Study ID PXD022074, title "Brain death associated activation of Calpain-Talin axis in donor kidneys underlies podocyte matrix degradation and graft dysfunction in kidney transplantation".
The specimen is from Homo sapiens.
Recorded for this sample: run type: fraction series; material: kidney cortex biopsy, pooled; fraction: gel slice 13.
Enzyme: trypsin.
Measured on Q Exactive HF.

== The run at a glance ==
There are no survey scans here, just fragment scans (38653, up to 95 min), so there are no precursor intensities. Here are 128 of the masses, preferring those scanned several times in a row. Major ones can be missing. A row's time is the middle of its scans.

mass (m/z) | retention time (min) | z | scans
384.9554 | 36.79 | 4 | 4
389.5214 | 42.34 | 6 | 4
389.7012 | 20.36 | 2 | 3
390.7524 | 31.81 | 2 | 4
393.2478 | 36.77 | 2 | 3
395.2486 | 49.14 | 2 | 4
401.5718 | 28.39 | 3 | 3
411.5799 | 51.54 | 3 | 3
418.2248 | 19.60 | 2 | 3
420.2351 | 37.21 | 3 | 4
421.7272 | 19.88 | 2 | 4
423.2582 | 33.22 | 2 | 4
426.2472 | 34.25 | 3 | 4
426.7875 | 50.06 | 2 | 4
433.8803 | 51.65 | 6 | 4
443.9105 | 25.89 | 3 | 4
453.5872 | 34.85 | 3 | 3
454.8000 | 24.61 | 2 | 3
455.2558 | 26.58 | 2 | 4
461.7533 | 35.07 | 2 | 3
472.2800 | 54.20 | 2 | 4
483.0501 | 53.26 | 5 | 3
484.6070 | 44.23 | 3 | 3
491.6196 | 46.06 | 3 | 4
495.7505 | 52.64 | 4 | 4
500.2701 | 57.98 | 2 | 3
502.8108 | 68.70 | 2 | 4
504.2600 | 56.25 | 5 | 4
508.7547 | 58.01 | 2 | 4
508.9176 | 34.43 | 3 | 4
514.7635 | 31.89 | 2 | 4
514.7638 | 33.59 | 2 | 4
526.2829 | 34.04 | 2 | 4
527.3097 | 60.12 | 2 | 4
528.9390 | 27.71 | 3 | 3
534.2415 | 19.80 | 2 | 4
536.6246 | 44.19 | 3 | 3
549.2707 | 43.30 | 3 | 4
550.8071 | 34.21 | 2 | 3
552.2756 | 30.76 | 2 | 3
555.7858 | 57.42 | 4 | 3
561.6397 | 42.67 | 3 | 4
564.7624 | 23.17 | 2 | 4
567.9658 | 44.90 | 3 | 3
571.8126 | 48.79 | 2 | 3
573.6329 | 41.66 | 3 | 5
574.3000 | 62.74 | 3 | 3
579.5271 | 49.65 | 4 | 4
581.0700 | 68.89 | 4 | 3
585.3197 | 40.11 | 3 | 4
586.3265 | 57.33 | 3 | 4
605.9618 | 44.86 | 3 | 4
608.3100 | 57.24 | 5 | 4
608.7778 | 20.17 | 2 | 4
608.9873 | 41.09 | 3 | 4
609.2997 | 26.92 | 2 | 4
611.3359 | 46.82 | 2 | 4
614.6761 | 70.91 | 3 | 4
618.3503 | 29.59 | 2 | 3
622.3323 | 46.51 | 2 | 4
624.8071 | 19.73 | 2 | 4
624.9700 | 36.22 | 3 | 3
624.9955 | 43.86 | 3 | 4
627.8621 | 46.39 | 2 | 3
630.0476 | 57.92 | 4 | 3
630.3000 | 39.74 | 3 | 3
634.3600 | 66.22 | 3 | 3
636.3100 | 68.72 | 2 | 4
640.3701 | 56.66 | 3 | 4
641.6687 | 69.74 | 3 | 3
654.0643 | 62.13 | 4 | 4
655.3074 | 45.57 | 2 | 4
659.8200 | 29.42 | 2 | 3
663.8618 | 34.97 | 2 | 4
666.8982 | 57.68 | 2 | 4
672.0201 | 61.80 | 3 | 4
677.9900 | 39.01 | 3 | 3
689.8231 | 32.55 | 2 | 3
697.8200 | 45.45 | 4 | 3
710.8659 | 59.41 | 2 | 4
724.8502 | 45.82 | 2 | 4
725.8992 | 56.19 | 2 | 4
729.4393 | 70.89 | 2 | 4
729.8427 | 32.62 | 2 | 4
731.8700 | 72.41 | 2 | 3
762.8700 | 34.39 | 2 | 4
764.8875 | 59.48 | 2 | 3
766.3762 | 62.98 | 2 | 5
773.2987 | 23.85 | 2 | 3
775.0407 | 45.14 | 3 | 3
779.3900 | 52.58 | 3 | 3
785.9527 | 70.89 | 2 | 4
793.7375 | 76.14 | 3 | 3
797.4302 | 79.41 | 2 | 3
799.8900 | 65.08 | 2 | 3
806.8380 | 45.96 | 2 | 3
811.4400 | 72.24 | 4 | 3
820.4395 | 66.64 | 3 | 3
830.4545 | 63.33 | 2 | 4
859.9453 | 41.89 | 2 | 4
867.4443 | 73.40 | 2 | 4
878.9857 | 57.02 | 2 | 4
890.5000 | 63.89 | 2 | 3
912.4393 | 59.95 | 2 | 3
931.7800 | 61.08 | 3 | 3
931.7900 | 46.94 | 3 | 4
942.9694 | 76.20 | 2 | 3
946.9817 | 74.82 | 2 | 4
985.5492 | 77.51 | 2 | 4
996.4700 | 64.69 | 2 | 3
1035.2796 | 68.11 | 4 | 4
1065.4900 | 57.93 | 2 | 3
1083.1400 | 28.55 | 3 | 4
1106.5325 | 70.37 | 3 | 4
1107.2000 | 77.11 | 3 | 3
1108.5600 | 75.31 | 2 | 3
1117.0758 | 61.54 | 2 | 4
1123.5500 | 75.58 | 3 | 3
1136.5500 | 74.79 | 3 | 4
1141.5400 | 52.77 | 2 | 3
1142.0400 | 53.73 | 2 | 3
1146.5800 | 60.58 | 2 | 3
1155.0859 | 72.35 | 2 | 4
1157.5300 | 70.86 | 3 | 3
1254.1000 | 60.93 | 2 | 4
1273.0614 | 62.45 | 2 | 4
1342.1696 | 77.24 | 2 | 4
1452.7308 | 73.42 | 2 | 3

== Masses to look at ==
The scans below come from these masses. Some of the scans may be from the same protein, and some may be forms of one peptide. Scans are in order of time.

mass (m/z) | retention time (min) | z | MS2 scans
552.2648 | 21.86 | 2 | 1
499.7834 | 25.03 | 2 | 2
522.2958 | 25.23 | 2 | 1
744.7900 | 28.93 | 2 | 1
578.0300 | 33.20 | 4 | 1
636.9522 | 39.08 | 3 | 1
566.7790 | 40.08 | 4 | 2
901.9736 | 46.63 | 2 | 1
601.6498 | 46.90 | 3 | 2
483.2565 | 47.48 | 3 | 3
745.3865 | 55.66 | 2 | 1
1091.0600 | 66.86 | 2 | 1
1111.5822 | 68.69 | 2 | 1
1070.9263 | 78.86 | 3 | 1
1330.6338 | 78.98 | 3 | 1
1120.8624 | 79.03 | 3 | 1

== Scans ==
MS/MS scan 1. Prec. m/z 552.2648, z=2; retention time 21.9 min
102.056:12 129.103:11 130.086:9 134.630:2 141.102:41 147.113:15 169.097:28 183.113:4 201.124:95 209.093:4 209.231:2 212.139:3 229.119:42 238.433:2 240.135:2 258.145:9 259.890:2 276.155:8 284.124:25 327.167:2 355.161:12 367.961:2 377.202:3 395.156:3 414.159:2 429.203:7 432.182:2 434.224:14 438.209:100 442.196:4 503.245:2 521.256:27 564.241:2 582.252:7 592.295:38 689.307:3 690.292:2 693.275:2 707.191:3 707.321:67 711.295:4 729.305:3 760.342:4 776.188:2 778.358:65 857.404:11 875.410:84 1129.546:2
Explained peaks:
- y1 +K, 147.113
- y2 +E, 276.155
- y3 +T, 377.202
- y4 +G, 434.224
- y5 +S, 521.256
- y6 +A, 592.295
- y7 +D, 707.321
- y8 +A, 778.358
- y9 +P, 875.410
- y9(2+), 438.209
- b2 +VE, 229.119
- y1-H2O, 129.103
- y1-NH3, 130.086
- y2-H2O, 258.145
- y5-H2O, 503.245
- y7-H2O, 689.307
- y7-NH3, 690.292
- y8-H2O, 760.342
- y9-H2O, 857.404
- y9-H2O(2+), 429.203
- a2, 201.124
- int PA-CO, 141.102
- int PA, 169.097
- int PAD, 284.124
- int PADA, 355.161
- int PADAS, 442.196
- immonium E, 102.056
Potential peptides:
1. VEPADASGTEK (99%)
Source protein: 4-trimethylaminobutyraldehyde dehydrogenase (ALDH9A1, P49189)

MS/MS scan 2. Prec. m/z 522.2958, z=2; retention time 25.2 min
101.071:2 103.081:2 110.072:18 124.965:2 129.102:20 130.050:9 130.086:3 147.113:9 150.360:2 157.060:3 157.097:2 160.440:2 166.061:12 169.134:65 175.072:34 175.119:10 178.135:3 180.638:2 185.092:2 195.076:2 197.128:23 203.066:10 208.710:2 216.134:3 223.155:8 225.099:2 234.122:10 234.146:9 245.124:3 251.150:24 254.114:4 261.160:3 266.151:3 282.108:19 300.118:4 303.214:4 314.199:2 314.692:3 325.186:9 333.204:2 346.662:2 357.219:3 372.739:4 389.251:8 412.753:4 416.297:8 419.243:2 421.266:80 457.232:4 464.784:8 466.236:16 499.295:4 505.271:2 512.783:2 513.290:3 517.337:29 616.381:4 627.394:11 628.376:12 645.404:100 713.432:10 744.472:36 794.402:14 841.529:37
Explained peaks:
- y1 +K, 147.113
- y2 +R, 303.214
- y3 +I, 416.297
- y5 +QT, 645.404
- y6 +V, 744.472
- y6(2+), 372.739
- y7 +P, 841.529
- y7(2+), 421.266
- y8(2+) +S, 464.784
- b2 +DS, 203.066
- b3 +P, 300.118
- y1-H2O, 129.102
- y1-NH3, 130.086
- y5-H2O, 627.394
- y5-NH3, 628.376
- y5-H2O(2+), 314.199
- y5-NH3(2+), 314.692
- y7-NH3(2+), 412.753
- b3-H2O, 282.108
- a2, 175.072
- precursor-H2O(2+), 513.290
- int SP-CO, 157.097
- int PV-CO, 169.134
- int SP, 185.092
- int PV, 197.128
- int PVQ, 325.186
- int QTIR, 499.295
- immonium Q, 101.071
Potential peptides:
1. DSPVQTIRK (99%)
Source protein: Alanine--glyoxylate aminotransferase 2, mitochondrial (AGXT2, Q9BYV1)

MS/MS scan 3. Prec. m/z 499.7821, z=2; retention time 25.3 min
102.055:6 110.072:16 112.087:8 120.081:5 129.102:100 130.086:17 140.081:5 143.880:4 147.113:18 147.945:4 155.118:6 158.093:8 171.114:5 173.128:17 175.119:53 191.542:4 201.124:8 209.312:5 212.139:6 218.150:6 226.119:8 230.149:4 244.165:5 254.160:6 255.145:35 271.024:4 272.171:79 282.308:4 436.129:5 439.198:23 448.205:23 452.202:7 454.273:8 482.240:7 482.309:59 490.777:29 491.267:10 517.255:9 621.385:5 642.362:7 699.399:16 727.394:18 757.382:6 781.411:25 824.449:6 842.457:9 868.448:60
Explained peaks:
- y1 +R, 175.119
- y2 +P, 272.171
- y4 +PL, 482.309
- b2 +IS, 201.124
- b4 +C(+57.02)R, 517.255
- b6 +PL, 727.394
- b7 +P, 824.449
- y1-NH3, 158.093
- y2-H2O, 254.160
- y2-NH3, 255.145
- y5-NH3, 621.385
- y6-NH3, 781.411
- y7-NH3, 868.448
- a2, 173.128
- a6, 699.399
- precursor-H2O(2+), 490.777
- precursor-NH3(2+), 491.267
- immonium R-NH3, 112.087
Potential peptides:
1. ISC(+57.02)RPLPR (95%)
Source protein: Alanine--glyoxylate aminotransferase 2, mitochondrial (AGXT2, Q9BYV1)

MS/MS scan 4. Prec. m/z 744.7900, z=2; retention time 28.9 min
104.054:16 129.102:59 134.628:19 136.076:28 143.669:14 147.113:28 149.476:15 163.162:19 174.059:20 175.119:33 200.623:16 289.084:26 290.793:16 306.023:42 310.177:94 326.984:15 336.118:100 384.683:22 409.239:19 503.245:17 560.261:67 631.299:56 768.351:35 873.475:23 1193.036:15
Explained peaks:
- y1 +R, 175.119
- y4 +C(+57.02)PA, 503.245
- y5 +G, 560.261
- y6 +A, 631.299
- y7 +H, 768.351
- y7(2+), 384.683
- b1 +(+42.01)-M, 174.059
- b2 +D, 289.084
- immonium M, 104.054
Potential peptides:
1. (+42.01)-MDSSEEHAGC(+57.02)PAR (90%)
Source protein: Isoform 2 of Guanine nucleotide exchange factor for Rab-3A (RAB3IL1, Q8TBN0-2)

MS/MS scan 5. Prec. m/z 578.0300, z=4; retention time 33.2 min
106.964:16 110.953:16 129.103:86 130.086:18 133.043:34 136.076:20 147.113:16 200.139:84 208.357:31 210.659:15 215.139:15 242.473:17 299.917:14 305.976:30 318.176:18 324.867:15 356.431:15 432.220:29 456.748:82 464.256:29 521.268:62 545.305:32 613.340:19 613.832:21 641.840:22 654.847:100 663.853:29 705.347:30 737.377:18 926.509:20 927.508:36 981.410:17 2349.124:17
Explained peaks:
- y1 +K, 147.113
- y3 +NG, 318.176
- y4 +N, 432.220
- y5 +I, 545.305
- y8 +M(+15.99)EC(+57.02), 981.410
- b7(2+), 456.748
- b8(2+) +E, 521.268
- b11(2+) +IAT, 663.853
- b12(2+) +M(+15.99), 737.377
- y1-H2O, 129.103
- y1-NH3, 130.086
- b11-H2O(2+), 654.847
- immonium C(cam), 133.043
Potential peptides:
1. IIREREDEIATM(+15.99)EC(+57.02)INNGK at M+2 (99%)
Source protein: 4-trimethylaminobutyraldehyde dehydrogenase (ALDH9A1, P49189)

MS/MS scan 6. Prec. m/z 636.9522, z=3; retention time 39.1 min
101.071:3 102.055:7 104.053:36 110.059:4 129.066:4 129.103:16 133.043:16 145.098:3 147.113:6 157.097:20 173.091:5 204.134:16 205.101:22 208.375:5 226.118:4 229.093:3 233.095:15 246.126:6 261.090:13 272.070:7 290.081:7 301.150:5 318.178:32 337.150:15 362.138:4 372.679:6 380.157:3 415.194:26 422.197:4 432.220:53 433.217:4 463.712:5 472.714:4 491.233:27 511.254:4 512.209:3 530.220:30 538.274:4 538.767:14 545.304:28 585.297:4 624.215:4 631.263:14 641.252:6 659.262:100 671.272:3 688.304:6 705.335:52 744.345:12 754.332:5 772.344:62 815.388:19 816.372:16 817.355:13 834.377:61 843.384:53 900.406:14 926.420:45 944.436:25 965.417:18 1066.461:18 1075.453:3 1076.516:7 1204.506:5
Explained peaks:
- y1 +K, 147.113
- y2 +G, 204.134
- y3 +N, 318.178
- y4 +N, 432.220
- y5 +I, 545.304
- y6 +C(+57.02), 705.335
- y7 +E, 834.377
- y8 +M, 965.417
- y9 +T, 1066.461
- b3 +ERE, 415.194
- b4 +D, 530.220
- b5 +E, 659.262
- b6 +I, 772.344
- b7 +A, 843.384
- b7(2+), 422.197
- b8 +T, 944.436
- b8(2+), 472.714
- b10 +ME, 1204.506
- y1-H2O, 129.103
- y3-NH3, 301.150
- y6-NH3, 688.304
- y7-H2O, 816.372
- y7-NH3, 817.355
- b4-H2O, 512.209
- b5-H2O, 641.252
- b6-H2O, 754.332
- b8-H2O, 926.420
- b8-H2O(2+), 463.712
- a1, 102.055
- a7, 815.388
- int AT-CO, 145.098
- int AT, 173.091
- int TM-CO, 205.101
- int NN, 229.093
- int TM, 233.095
- int ME, 261.090
- int EC(+57.02)-H2O, 272.070
- int EC(+57.02), 290.081
- int TME, 362.138
- immonium M, 104.053
- immonium C(cam), 133.043
Potential peptides:
1. EREDEIATMEC(+57.02)INNGK (99%)
Source protein: 4-trimethylaminobutyraldehyde dehydrogenase (ALDH9A1, P49189)

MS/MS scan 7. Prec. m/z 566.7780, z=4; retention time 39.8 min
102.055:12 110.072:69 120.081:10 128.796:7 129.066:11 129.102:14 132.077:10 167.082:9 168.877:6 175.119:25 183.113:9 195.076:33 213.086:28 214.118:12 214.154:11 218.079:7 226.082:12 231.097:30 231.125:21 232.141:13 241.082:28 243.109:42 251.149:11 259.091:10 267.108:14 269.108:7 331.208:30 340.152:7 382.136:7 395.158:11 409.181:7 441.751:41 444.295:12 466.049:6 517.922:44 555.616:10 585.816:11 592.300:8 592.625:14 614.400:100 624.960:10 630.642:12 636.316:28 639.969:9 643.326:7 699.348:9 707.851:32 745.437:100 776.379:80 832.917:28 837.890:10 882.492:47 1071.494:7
Explained peaks:
- y1 +R, 175.119
- y2 +G, 232.141
- y3 +V, 331.208
- y4 +L, 444.295
- y6 +GL, 614.400
- y7 +M, 745.437
- y8 +H, 882.492
- y8(2+), 441.751
- y10(2+) +C(+57.02)K, 585.816
- y11(2+) +D, 643.326
- y12(2+) +E, 707.851
- y13(2+) +H, 776.379
- y13(3+), 517.922
- y14(2+) +I, 832.917
- y14(3+), 555.616
- y16(3+) +NQ, 636.316
- b2 +EE, 259.091
- b2-H2O, 241.082
- b3-H2O, 340.152
- a1, 102.055
- a2, 231.097
- int VN, 214.118
- int NQ, 243.109
- int IH, 251.149
- int HE, 267.108
- int HM, 269.108
- int HED, 382.136
- immonium H, 110.072
Potential peptides:
1. EEVNQIHEDC(+57.02)KHMGLLVGR (99%)
Source protein: Alanine--glyoxylate aminotransferase 2, mitochondrial (AGXT2, Q9BYV1)

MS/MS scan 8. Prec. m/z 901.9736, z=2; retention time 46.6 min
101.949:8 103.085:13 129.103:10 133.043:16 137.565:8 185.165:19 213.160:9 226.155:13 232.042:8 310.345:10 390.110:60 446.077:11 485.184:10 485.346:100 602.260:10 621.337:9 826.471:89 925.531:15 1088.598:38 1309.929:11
Explained peaks:
- y4, 485.346
- y7 +PED, 826.471
- y8 +V, 925.531
- y9 +Y, 1088.598
- b2 +VL, 213.160
- b6, 602.260
- y1-H2O, 129.103
- a2, 185.165
- int PK, 226.155
- int C(+57.02)GGD, 390.110
- immonium C(cam), 133.043
Potential peptides:
1. VLC(+57.02)GGDIYVPEDPKLK (90%)
Source protein: 4-trimethylaminobutyraldehyde dehydrogenase (ALDH9A1, P49189)

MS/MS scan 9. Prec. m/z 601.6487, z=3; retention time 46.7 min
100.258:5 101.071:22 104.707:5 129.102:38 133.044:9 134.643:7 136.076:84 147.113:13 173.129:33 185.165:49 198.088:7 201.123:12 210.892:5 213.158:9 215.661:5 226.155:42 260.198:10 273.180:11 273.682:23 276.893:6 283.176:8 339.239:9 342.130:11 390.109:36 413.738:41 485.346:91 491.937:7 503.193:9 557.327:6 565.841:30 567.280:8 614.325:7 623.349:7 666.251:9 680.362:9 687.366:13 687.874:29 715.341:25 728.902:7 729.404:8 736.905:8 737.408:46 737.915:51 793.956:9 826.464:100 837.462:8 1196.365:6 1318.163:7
The same neutral mass as scan 8, in a different charge state and at about the same time. Shared peaks include that scan's b2, y4 and y7.
Explained peaks:
- y1 +K, 147.113
- y2 +L, 260.198
- y4 +PK, 485.346
- y6 +ED, 729.404
- y7 +P, 826.464
- y7(2+), 413.738
- y12(2+), 687.366
- b2 +VL, 213.158
- b7, 715.341
- y1-H2O, 129.102
- a2, 185.165
- int PK, 226.155
- int PKL, 339.239
- int PED, 342.130
- int C(+57.02)GGD, 390.109
- int PEDPKL, 680.362
- immonium C(cam), 133.044
- immonium Y, 136.076
Potential peptides:
1. VLC(+57.02)GGDIYVPEDPKLK (99%)
Source protein: 4-trimethylaminobutyraldehyde dehydrogenase (ALDH9A1, P49189)

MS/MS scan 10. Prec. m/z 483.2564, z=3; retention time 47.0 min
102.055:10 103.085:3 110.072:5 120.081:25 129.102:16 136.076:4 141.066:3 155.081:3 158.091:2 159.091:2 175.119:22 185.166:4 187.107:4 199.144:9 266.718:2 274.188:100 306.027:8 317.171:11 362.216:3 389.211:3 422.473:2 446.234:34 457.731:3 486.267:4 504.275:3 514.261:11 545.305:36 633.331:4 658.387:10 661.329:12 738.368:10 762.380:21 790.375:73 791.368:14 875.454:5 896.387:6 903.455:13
Explained peaks:
- y1 +R, 175.119
- y2 +V, 274.188
- y3 +D, 389.211
- y4 +G, 446.234
- y5 +V, 545.305
- y6 +I, 658.387
- b4, 514.261
- b5 +F, 661.329
- b6 +E, 790.375
- b7 +I, 903.455
- y1-NH3, 158.091
- a4, 486.267
- a5, 633.331
- a6, 762.380
- a7, 875.454
- immonium E, 102.055
- immonium F, 120.081
Potential peptides:
1. LRDEFEIVGDVR (99%)
Source protein: Alanine--glyoxylate aminotransferase 2, mitochondrial (AGXT2, Q9BYV1)

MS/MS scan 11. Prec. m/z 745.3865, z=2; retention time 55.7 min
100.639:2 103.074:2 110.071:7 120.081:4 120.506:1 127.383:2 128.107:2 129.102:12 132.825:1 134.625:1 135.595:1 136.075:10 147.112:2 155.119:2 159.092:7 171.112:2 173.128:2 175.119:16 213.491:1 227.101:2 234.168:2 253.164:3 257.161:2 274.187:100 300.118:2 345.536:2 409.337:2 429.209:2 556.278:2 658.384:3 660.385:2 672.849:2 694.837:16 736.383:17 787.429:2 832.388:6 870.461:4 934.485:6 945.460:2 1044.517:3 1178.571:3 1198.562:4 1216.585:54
Compared with scan 10, this peptide measures about 42.01 Da heavier. Recurring here: scan 10's y1, y2 and y6. Moved by the same mass: scan 10's b4 to 556.278, b6 to 832.388, b7 to 945.460.
Explained peaks:
- y1 +R, 175.119
- y2 +V, 274.187
- y6, 658.384
- y7 +E, 787.429
- y8 +F, 934.485
- y10 +DE, 1178.571
- b4, 556.278
- b6 +FE, 832.388
- b7 +I, 945.460
- b8 +V, 1044.517
- b10 +GD, 1216.585
- y2-NH3, 257.161
- y4-NH3, 429.209
- b10-H2O, 1198.562
- a1, 128.107
- precursor-H2O(2+), 736.383
- immonium F, 120.081
Potential peptides:
1. (+42.01)-LRDEFEIVGDVR (75%)
Source protein: Alanine--glyoxylate aminotransferase 2, mitochondrial (AGXT2, Q9BYV1), if the peptide is right

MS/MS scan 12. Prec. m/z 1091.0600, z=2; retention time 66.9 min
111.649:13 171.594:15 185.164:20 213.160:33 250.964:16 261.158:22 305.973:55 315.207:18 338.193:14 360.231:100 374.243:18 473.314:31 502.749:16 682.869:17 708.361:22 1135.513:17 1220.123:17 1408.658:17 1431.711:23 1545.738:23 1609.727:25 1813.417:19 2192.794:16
Explained peaks:
- y6, 708.361
- y13, 1408.658
- y15 +NS, 1609.727
- b2 +VI, 213.160
- b3 +F, 360.231
- b4 +L, 473.314
- y15-CH4SO, 1545.738
- a2, 185.164
- int IF, 261.158
- int IFL, 374.243
Potential peptides:
1. VIFLVNSGSEANELAMLM(+15.99)AR (50%)
2. VIFLVNSGSEANELAM(+15.99)LMAR (40%)
Positional isomers that this scan does not fully resolve.
Source protein: Alanine--glyoxylate aminotransferase 2, mitochondrial (AGXT2, Q9BYV1)

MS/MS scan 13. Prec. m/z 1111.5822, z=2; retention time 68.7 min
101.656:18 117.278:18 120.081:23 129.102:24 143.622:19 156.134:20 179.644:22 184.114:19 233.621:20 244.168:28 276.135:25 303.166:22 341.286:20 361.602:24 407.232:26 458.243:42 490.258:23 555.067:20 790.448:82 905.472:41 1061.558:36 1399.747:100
Explained peaks:
- y2 +PK, 244.168
- y3 +Y, 407.232
- y7, 790.448
- y8 +N(+0.98), 905.472
- y10 +GV, 1061.558
- y13 +PIQ, 1399.747
- y1-H2O, 129.102
- b5-H2O, 458.243
- int AGF, 276.135
- immonium F, 120.081
Potential peptides:
1. SIAGFFAEPIQGVN(+0.98)GVVQYPK (90%)
Source protein: Alanine--glyoxylate aminotransferase 2, mitochondrial (AGXT2, Q9BYV1)

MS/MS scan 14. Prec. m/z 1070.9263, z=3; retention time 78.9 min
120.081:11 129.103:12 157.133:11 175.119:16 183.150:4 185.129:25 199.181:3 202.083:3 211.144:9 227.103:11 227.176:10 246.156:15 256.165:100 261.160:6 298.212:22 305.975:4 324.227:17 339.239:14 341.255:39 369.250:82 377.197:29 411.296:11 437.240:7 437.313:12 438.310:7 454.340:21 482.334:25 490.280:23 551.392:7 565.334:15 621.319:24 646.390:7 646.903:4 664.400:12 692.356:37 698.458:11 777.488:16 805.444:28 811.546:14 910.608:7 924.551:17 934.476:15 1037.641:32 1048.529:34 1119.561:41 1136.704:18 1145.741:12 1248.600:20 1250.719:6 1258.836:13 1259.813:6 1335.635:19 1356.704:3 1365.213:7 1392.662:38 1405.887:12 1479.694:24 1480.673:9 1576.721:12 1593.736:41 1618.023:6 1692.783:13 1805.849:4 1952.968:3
Explained peaks:
- y1 +R, 175.119
- y2 +A, 246.156
- y3 +M, 377.197
- y4 +L, 490.280
- y5 +M, 621.319
- y6 +A, 692.356
- y7 +L, 805.444
- y8 +E, 934.476
- y9 +N, 1048.529
- y10 +A, 1119.561
- y11 +E, 1248.600
- y12 +S, 1335.635
- y13 +G, 1392.662
- y14 +S, 1479.694
- y15 +N, 1593.736
- y16 +V, 1692.783
- y18 +FL, 1952.968
- y25(2+), 1365.213
- b2 +LA, 185.129
- b3 +A, 256.165
- b4 +L, 369.250
- b5 +L, 482.334
- b11, 1145.741
- b13 +IF, 1405.887
- b15 +LV, 1618.023
- y15-NH3, 1576.721
- y25-NH3(2+), 1356.704
- a2, 157.133
- a4, 341.255
- a5, 454.340
- int LP-CO, 183.150
- int LL-CO, 199.181
- int NS, 202.083
- int LP, 211.144
- int PE, 227.103
- int LL, 227.176
- int IF, 261.160
- int ALL, 298.212
- int LLP, 324.227
- int PLK, 339.239
- int LPEP, 437.240
- int PLKV, 438.310
- int PLKVI, 551.392
- int PEPLK, 565.334
- int PEPLKV, 664.400
- int PLKVIF, 698.458
- immonium F, 120.081
Potential peptides:
1. LAALLPEPLKVIFLVNSGSEANELAMLMAR (99%)
Source protein: Alanine--glyoxylate aminotransferase 2, mitochondrial (AGXT2, Q9BYV1)

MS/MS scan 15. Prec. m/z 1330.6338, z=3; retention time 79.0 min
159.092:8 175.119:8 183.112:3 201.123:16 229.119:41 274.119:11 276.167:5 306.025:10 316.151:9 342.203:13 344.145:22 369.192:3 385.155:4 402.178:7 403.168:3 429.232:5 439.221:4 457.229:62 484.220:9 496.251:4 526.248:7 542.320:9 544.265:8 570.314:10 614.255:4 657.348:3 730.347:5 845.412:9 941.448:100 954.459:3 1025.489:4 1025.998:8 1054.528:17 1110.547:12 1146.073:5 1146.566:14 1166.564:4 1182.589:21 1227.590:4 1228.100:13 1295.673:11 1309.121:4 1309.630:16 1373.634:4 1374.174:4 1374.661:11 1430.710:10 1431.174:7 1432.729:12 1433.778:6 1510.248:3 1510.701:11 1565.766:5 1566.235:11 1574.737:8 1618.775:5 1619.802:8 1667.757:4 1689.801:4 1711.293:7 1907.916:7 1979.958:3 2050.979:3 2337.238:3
Explained peaks:
- y1 +R, 175.119
- y2 +T, 276.167
- y3 +Y, 439.221
- y4 +G, 496.251
- y6 +SF, 730.347
- y9 +PGG, 941.448
- y10 +L, 1054.528
- y11 +Q, 1182.589
- y12 +I, 1295.673
- y13 +H, 1432.729
- y15 +GE, 1618.775
- y16 +A, 1689.801
- y16(2+), 845.412
- y18 +SM, 1907.916
- y18(2+), 954.459
- y20(2+) +AA, 1025.489
- y22(2+) +GL, 1110.547
- y23(2+) +A, 1146.073
- y24(2+) +Y, 1227.590
- y25(2+) +Y, 1309.121
- b2 +LD, 229.119
- b3 +I, 342.203
- b4 +D, 457.229
- b5 +I, 570.314
- b6 +S, 657.348
- b11, 1373.634
- a2, 201.123
- a4, 429.232
- a5, 542.320
- int SW, 274.119
- int DIS, 316.151
- int DID, 344.145
- int SWQ, 402.178
- immonium W, 159.092
- y20(2+)+i, 1025.998
Potential peptides:
1. LDIDISWQC(+57.02)LEYYAGLAASMAGEHIQLPGGSFGYTR (99%)
Source protein: 4-trimethylaminobutyraldehyde dehydrogenase (ALDH9A1, P49189)

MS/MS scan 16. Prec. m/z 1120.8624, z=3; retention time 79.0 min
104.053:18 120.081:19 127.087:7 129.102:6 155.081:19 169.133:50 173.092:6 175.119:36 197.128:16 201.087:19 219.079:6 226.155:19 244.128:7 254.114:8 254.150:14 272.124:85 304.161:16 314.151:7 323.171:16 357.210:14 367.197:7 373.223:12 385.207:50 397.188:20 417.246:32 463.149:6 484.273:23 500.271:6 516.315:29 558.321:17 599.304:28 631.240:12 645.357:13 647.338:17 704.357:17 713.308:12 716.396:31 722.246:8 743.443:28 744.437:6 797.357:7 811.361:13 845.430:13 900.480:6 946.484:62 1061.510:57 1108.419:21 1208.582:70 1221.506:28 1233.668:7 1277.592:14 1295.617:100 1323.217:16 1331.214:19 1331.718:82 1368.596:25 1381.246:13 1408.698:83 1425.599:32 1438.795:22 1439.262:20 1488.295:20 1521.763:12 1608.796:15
Explained peaks:
- y1 +R, 175.119
- y2 +E, 304.161
- y3 +L, 417.246
- y4 +V, 516.315
- y5 +E, 645.357
- y6 +A, 716.396
- y7 +E, 845.430
- y8 +T, 946.484
- y9 +D, 1061.510
- y10 +F, 1208.582
- y11 +S, 1295.617
- y12 +L, 1408.698
- y13 +I, 1521.763
- y14 +S, 1608.796
- b4, 463.149
- b6 +C(+57.02)V, 722.246
- b9 +KEE, 1108.419
- b10 +I, 1221.506
- b11 +F, 1368.596
- b12 +G, 1425.599
- b12(2+), 713.308
- b14(2+) +PV, 811.361
- y11-H2O, 1277.592
- int GP-CO, 127.087
- int GP, 155.081
- int PV-CO, 169.133
- int EA-CO, 173.092
- int PV, 197.128
- int EA, 201.087
- int MS, 219.079
- int GPV, 254.150
- int VKE, 357.210
- int KEEI, 500.271
- immonium M, 104.053
- immonium F, 120.081
Potential peptides:
1. DDMTC(+57.02)VKEEIFGPVMSILSFDTEAEVLER (99%)
Source protein: 4-trimethylaminobutyraldehyde dehydrogenase (ALDH9A1, P49189)

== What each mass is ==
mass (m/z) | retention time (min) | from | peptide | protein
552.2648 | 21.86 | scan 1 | VEPADASGTEK | ALDH9A1
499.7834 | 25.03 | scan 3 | ISC(+57.02)RPLPR | AGXT2
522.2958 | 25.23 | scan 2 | DSPVQTIRK | AGXT2
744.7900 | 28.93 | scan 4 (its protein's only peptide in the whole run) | (+42.01)-MDSSEEHAGC(+57.02)PAR | RAB3IL1 (rests on one peptide)
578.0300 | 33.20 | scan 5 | IIREREDEIATM(+15.99)EC(+57.02)INNGK at M+2 | ALDH9A1
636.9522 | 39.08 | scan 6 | EREDEIATMEC(+57.02)INNGK | ALDH9A1
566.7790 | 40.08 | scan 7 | EEVNQIHEDC(+57.02)KHMGLLVGR | AGXT2
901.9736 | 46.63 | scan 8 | VLC(+57.02)GGDIYVPEDPKLK | ALDH9A1
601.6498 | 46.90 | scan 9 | VLC(+57.02)GGDIYVPEDPKLK | ALDH9A1
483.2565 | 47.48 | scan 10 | LRDEFEIVGDVR | AGXT2
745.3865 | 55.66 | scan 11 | (+42.01)-LRDEFEIVGDVR (uncertain) | AGXT2, if the peptide is right
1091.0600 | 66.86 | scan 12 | VIFLVNSGSEANELAMLM(+15.99)AR (site uncertain) | AGXT2
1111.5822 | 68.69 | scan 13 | SIAGFFAEPIQGVN(+0.98)GVVQYPK | AGXT2
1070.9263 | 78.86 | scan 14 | LAALLPEPLKVIFLVNSGSEANELAMLMAR | AGXT2
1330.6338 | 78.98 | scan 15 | LDIDISWQC(+57.02)LEYYAGLAASMAGEHIQLPGGSFGYTR | ALDH9A1
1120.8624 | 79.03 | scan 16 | DDMTC(+57.02)VKEEIFGPVMSILSFDTEAEVLER | ALDH9A1

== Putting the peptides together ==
- Scans 1, 5, 6, 8, 9, 15 and 16: 6 peptides of 4-trimethylaminobutyraldehyde dehydrogenase (ALDH9A1, P49189). These scans cover residues 20-30, 83-101, 108-143, 353-368 and 383-411 of its 494 residues.
- Scans 2, 3, 7, 10, 12, 13 and 14: 7 peptides of Alanine--glyoxylate aminotransferase 2, mitochondrial (AGXT2, Q9BYV1). These scans cover residues 153-182, 243-251, 280-300, 421-432 and 447-473 of its 514 residues. Scan 11 may belong here too.